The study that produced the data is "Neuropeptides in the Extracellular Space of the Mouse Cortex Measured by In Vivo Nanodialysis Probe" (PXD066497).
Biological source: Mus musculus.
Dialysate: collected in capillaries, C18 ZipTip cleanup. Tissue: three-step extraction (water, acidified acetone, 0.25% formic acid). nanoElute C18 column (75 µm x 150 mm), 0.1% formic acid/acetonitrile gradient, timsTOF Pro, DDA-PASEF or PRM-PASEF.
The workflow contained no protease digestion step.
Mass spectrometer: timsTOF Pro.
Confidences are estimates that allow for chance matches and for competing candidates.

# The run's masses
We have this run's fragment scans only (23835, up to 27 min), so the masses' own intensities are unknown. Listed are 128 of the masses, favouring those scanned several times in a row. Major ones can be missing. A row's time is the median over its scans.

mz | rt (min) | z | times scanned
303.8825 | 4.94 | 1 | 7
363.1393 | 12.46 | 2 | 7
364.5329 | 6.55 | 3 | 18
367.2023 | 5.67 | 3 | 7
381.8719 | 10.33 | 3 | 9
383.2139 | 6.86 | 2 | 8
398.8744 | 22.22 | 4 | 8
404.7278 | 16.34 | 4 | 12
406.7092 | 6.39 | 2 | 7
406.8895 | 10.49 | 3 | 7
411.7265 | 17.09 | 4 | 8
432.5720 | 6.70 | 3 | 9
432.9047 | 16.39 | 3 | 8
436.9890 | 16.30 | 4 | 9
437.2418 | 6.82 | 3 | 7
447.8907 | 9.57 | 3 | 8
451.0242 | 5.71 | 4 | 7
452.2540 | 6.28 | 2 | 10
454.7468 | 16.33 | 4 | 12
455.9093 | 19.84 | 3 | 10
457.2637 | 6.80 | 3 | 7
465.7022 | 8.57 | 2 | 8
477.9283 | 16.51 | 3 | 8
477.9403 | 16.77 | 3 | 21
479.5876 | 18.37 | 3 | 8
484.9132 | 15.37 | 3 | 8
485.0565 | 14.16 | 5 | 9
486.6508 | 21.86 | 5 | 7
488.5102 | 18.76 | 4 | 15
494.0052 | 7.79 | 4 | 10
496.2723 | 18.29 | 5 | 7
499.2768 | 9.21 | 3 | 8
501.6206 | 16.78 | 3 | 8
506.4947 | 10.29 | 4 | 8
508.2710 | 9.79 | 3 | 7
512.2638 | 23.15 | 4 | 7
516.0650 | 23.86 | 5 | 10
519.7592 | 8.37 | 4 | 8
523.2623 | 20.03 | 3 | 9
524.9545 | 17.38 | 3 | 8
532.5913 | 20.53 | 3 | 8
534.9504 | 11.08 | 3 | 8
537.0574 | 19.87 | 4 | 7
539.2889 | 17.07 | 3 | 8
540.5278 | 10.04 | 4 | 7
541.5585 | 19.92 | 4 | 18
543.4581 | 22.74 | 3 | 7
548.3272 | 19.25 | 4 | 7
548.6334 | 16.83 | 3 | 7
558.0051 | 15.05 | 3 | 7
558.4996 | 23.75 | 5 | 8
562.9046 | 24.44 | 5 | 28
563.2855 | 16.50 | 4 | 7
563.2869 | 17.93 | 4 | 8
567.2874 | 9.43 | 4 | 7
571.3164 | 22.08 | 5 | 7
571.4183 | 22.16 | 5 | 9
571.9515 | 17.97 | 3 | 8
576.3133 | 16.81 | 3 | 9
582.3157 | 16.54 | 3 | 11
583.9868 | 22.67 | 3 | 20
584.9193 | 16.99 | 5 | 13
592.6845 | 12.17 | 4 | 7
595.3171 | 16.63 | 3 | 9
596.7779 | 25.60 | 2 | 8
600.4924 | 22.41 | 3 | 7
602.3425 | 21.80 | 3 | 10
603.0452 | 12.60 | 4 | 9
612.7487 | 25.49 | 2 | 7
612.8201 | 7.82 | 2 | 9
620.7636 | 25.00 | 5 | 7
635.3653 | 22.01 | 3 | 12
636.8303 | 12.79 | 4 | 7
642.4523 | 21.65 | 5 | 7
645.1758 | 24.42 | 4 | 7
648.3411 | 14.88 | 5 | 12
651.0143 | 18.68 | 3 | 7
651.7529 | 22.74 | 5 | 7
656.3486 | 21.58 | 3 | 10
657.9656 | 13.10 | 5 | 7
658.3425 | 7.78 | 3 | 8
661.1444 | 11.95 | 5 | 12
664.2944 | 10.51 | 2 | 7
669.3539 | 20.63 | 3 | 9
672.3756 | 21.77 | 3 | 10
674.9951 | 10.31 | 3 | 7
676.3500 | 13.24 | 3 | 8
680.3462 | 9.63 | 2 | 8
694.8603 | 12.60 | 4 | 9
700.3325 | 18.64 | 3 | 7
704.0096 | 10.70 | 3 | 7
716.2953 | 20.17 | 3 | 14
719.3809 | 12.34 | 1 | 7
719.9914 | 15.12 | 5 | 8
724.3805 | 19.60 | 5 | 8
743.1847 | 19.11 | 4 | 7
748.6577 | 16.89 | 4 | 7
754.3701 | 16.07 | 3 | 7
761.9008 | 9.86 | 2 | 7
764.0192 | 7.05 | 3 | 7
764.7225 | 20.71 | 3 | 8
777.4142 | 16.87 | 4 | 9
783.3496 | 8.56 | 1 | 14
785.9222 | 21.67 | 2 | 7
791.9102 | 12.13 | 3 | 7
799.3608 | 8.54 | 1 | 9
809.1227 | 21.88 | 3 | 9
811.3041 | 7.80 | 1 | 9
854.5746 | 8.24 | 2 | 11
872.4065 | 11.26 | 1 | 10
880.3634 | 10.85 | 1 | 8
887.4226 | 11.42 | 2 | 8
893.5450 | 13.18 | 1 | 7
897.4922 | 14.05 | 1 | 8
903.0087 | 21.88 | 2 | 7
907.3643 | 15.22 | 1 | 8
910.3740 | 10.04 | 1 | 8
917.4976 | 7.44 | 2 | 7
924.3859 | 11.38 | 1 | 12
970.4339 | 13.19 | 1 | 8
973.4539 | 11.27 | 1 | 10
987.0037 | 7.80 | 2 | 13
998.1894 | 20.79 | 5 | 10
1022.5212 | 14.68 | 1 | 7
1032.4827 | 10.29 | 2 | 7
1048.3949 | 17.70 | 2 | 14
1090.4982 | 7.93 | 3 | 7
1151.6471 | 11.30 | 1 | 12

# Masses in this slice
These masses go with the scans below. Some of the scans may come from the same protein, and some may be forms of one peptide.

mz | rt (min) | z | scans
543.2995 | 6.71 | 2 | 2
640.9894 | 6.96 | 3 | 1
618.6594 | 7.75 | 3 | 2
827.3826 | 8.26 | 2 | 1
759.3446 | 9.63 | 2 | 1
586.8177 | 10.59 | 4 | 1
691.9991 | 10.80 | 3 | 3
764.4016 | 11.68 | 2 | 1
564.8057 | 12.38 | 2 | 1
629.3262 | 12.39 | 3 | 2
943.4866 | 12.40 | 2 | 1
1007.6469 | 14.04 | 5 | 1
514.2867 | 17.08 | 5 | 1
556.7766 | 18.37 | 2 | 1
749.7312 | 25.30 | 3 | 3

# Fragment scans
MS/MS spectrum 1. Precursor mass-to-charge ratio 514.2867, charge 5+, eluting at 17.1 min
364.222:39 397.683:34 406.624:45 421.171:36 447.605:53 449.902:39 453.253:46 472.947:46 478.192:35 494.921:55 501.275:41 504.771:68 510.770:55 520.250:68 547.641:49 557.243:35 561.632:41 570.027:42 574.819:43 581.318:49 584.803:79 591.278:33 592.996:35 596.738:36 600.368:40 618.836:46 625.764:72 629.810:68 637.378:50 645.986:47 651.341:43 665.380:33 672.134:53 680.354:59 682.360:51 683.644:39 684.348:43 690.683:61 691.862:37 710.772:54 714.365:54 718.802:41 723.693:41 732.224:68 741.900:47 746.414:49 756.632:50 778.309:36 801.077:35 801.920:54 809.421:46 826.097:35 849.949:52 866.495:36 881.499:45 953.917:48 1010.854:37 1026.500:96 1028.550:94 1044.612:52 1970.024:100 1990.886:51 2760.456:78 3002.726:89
Labelled peaks: none made
Leading candidate: no confident match

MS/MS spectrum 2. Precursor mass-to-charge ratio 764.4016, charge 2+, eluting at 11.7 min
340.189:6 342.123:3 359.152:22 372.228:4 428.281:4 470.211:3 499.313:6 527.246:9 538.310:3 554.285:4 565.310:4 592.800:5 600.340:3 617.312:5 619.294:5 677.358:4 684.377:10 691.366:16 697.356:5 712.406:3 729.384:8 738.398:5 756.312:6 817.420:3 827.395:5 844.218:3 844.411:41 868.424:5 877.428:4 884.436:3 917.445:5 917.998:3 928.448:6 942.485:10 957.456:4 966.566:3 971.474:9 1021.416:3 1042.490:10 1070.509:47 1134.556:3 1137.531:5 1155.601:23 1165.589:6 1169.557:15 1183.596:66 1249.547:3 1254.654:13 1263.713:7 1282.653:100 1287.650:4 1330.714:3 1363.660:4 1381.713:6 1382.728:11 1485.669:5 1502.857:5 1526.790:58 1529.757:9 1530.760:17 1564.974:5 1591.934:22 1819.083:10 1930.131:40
Labelled peaks:
m/z 684.377: y6
m/z 928.448: y8
m/z 372.228: b3
m/z 600.340: b5
m/z 729.384: b6
m/z 844.411: b7
m/z 1070.509: b9
m/z 1183.596: b10
m/z 1282.653: b11
m/z 1381.713: b12
m/z 691.366: b12^2
m/z 827.395: b7-17
m/z 527.246: b9-17^2
m/z 1165.589: b10-18
m/z 1254.654: a11
Leading candidate: SKRDIEDPEIVVQ
Confidence in the match: 99%
Also possible: none found
From: Pyridoxal kinase (Pdxk, Q8K183)

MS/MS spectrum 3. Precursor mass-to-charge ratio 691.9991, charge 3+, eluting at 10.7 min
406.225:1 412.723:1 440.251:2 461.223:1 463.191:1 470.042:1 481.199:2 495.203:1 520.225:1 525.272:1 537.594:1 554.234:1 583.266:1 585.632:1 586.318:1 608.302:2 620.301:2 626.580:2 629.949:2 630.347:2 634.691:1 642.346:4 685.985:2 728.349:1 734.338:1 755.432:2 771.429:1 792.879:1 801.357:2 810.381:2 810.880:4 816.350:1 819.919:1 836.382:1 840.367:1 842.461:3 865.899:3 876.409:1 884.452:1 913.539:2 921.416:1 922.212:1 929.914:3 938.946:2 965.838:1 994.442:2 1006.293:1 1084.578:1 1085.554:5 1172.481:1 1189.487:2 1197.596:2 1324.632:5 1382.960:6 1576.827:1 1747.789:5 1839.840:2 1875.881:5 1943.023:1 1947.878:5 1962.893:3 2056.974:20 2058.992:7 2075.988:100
Labelled peaks: none made
Leading candidate: no peptide assigned
Seems to contain ions of: ISKQEYDESGPSIVHRKC [z=3] - y3 406.225, b5 586.318, y5 642.346, y6 755.432, y7 842.461

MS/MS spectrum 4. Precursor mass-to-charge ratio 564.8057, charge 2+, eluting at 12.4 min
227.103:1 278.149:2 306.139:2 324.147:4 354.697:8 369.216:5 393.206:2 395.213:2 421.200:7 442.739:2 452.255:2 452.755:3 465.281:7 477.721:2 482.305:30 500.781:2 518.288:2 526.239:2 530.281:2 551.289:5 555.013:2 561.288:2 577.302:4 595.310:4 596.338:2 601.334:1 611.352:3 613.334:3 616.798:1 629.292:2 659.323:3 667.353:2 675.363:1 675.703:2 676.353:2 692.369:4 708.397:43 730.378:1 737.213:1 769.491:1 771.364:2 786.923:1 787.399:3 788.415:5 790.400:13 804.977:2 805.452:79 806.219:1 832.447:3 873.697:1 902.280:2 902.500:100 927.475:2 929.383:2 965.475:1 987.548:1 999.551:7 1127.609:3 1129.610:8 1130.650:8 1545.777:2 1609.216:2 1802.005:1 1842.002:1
Labelled peaks:
m/z 482.305: y4
m/z 611.352: y5
m/z 708.397: y6
m/z 354.697: y6^2
m/z 805.452: y7
m/z 902.500: y8
m/z 999.551: y9
m/z 227.103: b2
m/z 324.147: b3
m/z 421.200: b4
m/z 465.281: y4-17
m/z 788.415: y7-17
m/z 306.139: b3-18
m/z 629.292: b6-18
m/z 577.302: int. PEPPR
Leading candidate: EPPPPEPPRI
Confidence in the match: 99%
Also possible: none found
From: CD99 antigen-like protein 2 (Cd99l2, Q8BIF0)

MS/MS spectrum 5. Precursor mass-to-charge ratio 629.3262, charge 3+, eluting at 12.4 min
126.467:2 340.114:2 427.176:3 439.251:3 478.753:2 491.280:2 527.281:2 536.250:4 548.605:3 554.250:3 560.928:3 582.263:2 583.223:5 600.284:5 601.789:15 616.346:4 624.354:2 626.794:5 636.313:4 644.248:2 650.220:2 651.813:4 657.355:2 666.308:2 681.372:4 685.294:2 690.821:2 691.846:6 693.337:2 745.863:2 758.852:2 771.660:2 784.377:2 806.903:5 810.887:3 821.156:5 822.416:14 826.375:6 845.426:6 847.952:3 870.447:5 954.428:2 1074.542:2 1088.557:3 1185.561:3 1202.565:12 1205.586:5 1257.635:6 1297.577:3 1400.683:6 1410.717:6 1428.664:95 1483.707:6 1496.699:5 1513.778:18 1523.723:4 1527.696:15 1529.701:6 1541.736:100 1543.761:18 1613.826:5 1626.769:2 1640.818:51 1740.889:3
Relative to scan 2, the neutral mass is about 358.17 Da heavier. Moved by the same mass, divided by the ion's charge: that scan's b7 to 1202.565 (b10 here), b9 to 1428.664 (b12 here), b10 to 1541.736 (b13 here), b11 to 1640.818 (b14 here), b12^2 to 870.447 (b15^2 here).
Labelled peaks:
m/z 845.426: b7
m/z 1202.565: b10
m/z 601.789: b10^2
m/z 1428.664: b12
m/z 1541.736: b13
m/z 1640.818: b14
m/z 870.447: b15^2
m/z 1185.561: b10-17
m/z 1523.723: b13-18
m/z 439.251: int. PEIV
Leading candidate: MVQSKRDIEDPEIVVQ
Confidence in the match: 90%
Also possible: none found
From: Pyridoxal kinase (Pdxk, Q8K183)

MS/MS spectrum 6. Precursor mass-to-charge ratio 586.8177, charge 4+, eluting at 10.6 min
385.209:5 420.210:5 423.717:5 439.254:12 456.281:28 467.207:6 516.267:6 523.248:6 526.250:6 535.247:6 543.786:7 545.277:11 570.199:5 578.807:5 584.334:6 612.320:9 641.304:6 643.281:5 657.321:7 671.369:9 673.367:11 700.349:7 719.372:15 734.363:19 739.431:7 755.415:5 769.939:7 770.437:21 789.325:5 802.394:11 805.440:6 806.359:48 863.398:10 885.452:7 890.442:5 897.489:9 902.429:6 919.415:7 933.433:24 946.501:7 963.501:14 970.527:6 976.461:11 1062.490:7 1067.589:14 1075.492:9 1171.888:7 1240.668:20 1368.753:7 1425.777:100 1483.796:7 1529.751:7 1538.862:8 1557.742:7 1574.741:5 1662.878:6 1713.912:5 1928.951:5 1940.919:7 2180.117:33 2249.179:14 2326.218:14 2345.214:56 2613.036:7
Labelled peaks:
m/z 456.281: y4
m/z 671.369: y6
m/z 770.437: y7
m/z 970.527: y9
m/z 1240.668: y11
m/z 1368.753: y12
m/z 1425.777: y13
m/z 1538.862: y14
m/z 769.939: y14^2
m/z 806.359: b6
m/z 976.461: b8
m/z 612.320: y11-17^2
m/z 789.325: b6-17
m/z 902.429: b7-17
m/z 1557.742: b13-17
Leading candidate: YLREEDIGKNRAEVSQPRLA
Confidence in the match: 90%
Also possible: none found
From: Ubiquitin-like modifier-activating enzyme 1 (Uba1, Q02053)

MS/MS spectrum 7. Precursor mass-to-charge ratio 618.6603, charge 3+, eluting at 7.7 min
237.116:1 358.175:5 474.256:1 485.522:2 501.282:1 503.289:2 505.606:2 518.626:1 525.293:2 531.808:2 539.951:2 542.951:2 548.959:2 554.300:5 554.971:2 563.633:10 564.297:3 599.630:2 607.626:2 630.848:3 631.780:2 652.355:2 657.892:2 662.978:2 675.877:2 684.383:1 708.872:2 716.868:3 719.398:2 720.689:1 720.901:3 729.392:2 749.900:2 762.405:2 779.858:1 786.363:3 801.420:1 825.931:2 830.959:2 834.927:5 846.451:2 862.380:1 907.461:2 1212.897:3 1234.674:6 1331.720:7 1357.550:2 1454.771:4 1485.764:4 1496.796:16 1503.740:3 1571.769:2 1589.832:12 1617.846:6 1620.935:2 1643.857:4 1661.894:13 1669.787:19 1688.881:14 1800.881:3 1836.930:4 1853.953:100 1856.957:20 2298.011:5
Labelled peaks:
m/z 1496.796: y13
m/z 834.927: y15^2
m/z 684.383: b13^2
m/z 1454.771: b14
m/z 1617.846: b15
m/z 1688.881: b16
m/z 1853.953: precursor
Leading candidate: GKGDPKKPRGKMSSYAF
Confidence in the match: 90%
Also possible: none found
From: High mobility group protein B1 (Hmgb1, P63158)

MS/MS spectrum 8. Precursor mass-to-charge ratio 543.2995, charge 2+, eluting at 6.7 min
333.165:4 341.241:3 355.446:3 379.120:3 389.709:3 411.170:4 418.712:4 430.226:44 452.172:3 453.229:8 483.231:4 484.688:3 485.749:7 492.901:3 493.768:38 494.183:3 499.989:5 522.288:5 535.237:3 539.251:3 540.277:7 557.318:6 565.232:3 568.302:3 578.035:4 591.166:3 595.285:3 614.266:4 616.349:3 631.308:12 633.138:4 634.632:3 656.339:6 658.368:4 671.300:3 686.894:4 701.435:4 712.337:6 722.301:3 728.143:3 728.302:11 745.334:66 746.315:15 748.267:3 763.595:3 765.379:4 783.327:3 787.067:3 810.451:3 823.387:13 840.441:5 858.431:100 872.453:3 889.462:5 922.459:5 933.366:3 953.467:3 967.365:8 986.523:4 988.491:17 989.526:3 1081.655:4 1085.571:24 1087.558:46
Labelled peaks:
m/z 430.226: y4
m/z 631.308: y6
m/z 745.334: y7
m/z 858.431: y8
m/z 986.523: y9
m/z 493.768: y9^2
m/z 810.451: b8
m/z 614.266: y6-17
m/z 922.459: b9-17
Leading candidate: VKLNSNPGEK
Confidence in the match: 99%
Also possible: none found
From: Neuronal vesicle trafficking-associated protein 2 (Nsg2, P47759)

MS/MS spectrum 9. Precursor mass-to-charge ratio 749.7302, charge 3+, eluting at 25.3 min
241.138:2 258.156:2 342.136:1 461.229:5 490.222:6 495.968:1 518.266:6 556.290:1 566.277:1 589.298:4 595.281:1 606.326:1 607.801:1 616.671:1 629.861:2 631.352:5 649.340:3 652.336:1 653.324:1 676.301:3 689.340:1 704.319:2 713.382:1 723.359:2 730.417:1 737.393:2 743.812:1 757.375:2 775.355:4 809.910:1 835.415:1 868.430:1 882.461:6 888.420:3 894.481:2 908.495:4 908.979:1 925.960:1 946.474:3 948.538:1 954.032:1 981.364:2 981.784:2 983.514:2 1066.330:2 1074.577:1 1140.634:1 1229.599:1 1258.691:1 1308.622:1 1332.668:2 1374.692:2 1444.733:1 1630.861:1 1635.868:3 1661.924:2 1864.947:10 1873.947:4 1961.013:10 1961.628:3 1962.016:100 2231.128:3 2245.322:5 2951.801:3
Labelled peaks:
m/z 518.266: y4
m/z 631.352: y5
m/z 730.417: y6
m/z 946.474: y8
m/z 1074.577: y9
m/z 1258.691: y11
m/z 629.861: y11^2
m/z 1635.868: y14
m/z 882.461: y15^2
m/z 1864.947: y16
m/z 1962.016: y17
m/z 775.355: b6
m/z 713.382: y6-17
m/z 809.910: y14-17^2
m/z 595.281: b5-17
m/z 757.375: b6-18
m/z 258.156: a2
m/z 490.222: int. PTQY
m/z 704.319: int. PTQYVD
Leading candidate: WVPTQYVDAIKDTVLGKWQ
Confidence in the match: 99%
Also possible: none found
From: Ubiquitin domain-containing protein UBFD1 (Ubfd1, Q78JW9)

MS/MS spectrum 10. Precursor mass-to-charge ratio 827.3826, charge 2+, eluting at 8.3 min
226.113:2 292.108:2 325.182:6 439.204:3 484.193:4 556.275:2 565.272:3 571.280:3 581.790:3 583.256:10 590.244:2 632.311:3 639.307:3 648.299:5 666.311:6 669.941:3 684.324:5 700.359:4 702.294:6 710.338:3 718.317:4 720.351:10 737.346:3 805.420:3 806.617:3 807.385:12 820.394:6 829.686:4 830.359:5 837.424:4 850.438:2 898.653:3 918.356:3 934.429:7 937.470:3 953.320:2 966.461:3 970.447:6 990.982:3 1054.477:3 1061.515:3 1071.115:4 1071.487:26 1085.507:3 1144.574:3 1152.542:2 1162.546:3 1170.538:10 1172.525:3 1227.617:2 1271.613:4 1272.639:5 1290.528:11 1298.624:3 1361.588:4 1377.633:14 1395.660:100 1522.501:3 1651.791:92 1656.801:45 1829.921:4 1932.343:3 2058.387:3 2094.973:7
Labelled peaks:
m/z 720.351: y6
m/z 807.385: y7
m/z 970.447: y8
m/z 1071.487: y9
m/z 1298.624: y11
m/z 1395.660: y12
m/z 684.324: b6
m/z 934.429: b8
m/z 1054.477: y9-17
m/z 1152.542: y10-18
m/z 565.272: b5-18
m/z 666.311: b6-18
m/z 830.359: b7-17
Leading candidate: EEPQVTYSKQETQS
Confidence in the match: 90%
Also possible: none found
From: CD99 antigen-like protein 2 (Cd99l2, Q8BIF0)

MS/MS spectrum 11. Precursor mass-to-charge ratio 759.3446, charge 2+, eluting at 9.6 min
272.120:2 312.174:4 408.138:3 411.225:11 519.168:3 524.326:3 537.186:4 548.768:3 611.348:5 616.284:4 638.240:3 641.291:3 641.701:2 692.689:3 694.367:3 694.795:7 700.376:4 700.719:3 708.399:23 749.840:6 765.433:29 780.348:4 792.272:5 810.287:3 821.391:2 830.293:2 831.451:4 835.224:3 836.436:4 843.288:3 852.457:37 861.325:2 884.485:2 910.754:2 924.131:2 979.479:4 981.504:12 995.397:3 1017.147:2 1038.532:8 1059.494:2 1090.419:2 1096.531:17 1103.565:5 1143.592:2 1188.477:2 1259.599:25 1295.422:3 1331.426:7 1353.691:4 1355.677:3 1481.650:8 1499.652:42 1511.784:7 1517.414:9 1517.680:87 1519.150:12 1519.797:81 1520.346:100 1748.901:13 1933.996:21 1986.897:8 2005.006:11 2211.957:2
Labelled peaks:
m/z 708.399: y7
m/z 981.504: y9
m/z 1096.531: y10
m/z 1259.599: y11
m/z 537.186: b4
m/z 810.287: b6
m/z 519.168: b4-18
m/z 792.272: b6-18
m/z 1517.680: precursor
Leading candidate: EEYDWSAFAVITS
Confidence in the match: 65%
Also possible: none found
From: Glutamate receptor ionotropic, NMDA 2C (Grin2c, Q01098), if the peptide is right

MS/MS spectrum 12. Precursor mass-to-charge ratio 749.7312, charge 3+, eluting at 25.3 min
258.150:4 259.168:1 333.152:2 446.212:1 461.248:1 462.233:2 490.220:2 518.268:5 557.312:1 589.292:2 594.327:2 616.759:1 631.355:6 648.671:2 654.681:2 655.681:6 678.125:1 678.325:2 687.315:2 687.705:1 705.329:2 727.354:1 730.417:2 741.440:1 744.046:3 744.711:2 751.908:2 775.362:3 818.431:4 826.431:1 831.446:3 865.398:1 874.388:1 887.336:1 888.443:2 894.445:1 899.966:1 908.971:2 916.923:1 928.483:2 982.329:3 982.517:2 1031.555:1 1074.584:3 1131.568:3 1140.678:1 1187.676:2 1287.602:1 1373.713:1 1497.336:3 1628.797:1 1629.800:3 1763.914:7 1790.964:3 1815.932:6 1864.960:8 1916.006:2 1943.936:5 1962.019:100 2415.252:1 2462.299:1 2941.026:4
The same precursor as scan 9 and at about the same time. Shared peaks include scan 9's b6, y4, y5, y6, y9, y16 and y17.
Labelled peaks:
m/z 333.152: y2
m/z 461.248: y3
m/z 518.268: y4
m/z 631.355: y5
m/z 730.417: y6
m/z 1074.584: y9
m/z 1187.676: y10
m/z 1373.713: y12
m/z 818.431: y14^2
m/z 1763.914: y15
m/z 1864.960: y16
m/z 1962.019: y17
m/z 775.362: b6
m/z 928.483: y8-18
m/z 744.046: precursor-17^3
m/z 589.292: int. PTQYV
Leading candidate: WVPTQYVDAIKDTVLGKWQ
Confidence in the match: 99%
Also possible: none found
From: Ubiquitin domain-containing protein UBFD1 (Ubfd1, Q78JW9)

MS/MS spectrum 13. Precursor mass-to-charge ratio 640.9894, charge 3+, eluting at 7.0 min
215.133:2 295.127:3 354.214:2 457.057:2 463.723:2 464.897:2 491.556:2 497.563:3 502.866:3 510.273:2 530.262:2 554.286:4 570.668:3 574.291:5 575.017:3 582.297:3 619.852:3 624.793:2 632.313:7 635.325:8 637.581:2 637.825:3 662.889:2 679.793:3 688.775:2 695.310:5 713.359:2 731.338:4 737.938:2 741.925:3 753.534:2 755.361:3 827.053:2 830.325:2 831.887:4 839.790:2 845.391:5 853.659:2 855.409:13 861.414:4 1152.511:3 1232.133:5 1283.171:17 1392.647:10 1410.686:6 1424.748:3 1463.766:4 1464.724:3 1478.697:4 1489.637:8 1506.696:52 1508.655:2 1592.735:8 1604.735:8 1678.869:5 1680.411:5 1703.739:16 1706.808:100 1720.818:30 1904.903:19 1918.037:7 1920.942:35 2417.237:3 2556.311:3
Labelled peaks:
m/z 215.133: y2
m/z 632.313: y11^2
m/z 1392.647: y12
m/z 1506.696: y13
m/z 1720.818: y15
m/z 1706.808: b15
m/z 463.723: b8-17^2
m/z 845.391: b15-17^2
m/z 1920.942: precursor
Leading candidate: SLTINEERSEVVDFSVP
Confidence in the match: 75%
Also possible: none found
From: Glutamate receptor ionotropic, NMDA 2A (Grin2a, P35436) (or a close relative), if the peptide is right

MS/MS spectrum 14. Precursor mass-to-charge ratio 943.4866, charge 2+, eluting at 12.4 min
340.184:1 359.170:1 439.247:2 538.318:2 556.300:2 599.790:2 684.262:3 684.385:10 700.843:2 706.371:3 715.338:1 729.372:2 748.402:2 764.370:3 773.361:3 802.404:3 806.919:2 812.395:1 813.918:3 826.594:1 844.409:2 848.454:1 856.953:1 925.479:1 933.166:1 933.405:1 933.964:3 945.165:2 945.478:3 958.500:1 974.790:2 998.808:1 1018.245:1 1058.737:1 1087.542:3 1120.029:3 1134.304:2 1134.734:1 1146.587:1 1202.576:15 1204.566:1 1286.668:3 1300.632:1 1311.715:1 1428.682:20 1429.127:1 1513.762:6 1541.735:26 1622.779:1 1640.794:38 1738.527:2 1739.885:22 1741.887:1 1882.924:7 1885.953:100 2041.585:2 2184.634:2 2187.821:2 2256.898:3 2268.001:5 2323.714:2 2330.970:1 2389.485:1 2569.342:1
Same neutral mass as scan 5, in a different charge state and at about the same time. Recurring here: that scan's b10, b12, b13 and b14.
Labelled peaks:
m/z 684.385: y6
m/z 359.170: b3
m/z 958.500: b8
m/z 1087.542: b9
m/z 1202.576: b10
m/z 1428.682: b12
m/z 1541.735: b13
m/z 1640.794: b14
m/z 1739.885: b15
m/z 1622.779: b14-18
m/z 812.395: b14-17^2
m/z 1885.953: precursor
m/z 340.184: int. PEI
m/z 439.247: int. PEIV
m/z 538.318: int. PEIVV
Leading candidate: MVQSKRDIEDPEIVVQ
Confidence in the match: 90%
Also possible: none found
From: Pyridoxal kinase (Pdxk, Q8K183)

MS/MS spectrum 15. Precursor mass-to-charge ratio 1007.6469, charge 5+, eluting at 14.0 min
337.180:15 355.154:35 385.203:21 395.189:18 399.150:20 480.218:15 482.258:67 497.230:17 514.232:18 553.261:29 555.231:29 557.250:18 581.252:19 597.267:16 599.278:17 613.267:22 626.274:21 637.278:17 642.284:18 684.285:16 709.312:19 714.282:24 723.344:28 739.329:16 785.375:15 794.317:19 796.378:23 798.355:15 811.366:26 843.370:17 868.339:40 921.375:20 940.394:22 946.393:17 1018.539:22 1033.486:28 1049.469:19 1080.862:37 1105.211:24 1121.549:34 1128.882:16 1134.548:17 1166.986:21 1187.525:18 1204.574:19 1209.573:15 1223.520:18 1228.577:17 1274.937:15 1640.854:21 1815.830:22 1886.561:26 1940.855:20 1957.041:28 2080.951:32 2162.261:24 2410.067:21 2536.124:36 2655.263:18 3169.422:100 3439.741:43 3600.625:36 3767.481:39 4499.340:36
Labelled peaks: none made
Leading candidate: no reliable match

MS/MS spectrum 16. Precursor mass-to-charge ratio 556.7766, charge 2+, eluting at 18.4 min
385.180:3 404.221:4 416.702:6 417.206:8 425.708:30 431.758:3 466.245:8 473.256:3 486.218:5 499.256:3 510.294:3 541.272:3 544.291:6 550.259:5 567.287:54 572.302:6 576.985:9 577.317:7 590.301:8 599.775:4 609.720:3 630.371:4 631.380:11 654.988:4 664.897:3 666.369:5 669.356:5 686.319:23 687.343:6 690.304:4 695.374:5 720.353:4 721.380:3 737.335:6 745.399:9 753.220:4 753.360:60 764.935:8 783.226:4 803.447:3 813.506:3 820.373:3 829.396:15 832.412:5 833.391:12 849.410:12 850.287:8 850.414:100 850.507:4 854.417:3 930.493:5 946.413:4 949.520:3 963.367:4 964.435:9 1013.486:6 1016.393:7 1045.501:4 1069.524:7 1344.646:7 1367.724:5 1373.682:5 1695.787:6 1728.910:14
Labelled peaks: none made
Leading candidate: unidentified

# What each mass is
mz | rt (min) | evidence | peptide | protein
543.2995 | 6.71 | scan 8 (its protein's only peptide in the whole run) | VKLNSNPGEK | Nsg2 (rests on one peptide)
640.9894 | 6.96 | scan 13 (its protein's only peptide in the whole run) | SLTINEERSEVVDFSVP (uncertain) | Grin2a (or a close relative), if the peptide is right (rests on one peptide)
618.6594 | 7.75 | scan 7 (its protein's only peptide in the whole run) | GKGDPKKPRGKMSSYAF | Hmgb1 (rests on one peptide)
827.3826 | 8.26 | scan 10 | EEPQVTYSKQETQS | Cd99l2
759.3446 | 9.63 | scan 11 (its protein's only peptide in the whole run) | EEYDWSAFAVITS (uncertain) | Grin2c, if the peptide is right (rests on one peptide)
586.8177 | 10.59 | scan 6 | YLREEDIGKNRAEVSQPRLA | Uba1
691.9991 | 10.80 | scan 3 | unassigned | -
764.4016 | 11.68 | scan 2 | SKRDIEDPEIVVQ | Pdxk
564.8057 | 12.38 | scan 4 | EPPPPEPPRI | Cd99l2
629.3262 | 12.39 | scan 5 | MVQSKRDIEDPEIVVQ | Pdxk
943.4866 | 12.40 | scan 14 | MVQSKRDIEDPEIVVQ | Pdxk
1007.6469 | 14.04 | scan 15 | unassigned | -
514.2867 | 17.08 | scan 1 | unassigned | -
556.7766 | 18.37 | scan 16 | unassigned | -
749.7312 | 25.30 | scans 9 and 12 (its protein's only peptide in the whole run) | WVPTQYVDAIKDTVLGKWQ | Ubfd1 (rests on one peptide)

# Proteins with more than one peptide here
- Scans 2, 5 and 14: 2 peptides of Pyridoxal kinase (Pdxk, Q8K183). These scans cover residues 293-308 of its 312 residues.
- Scans 4 and 10: 2 peptides of CD99 antigen-like protein 2 (Cd99l2, Q8BIF0). These scans cover residues 213-226 and 228-237 of its 237 residues.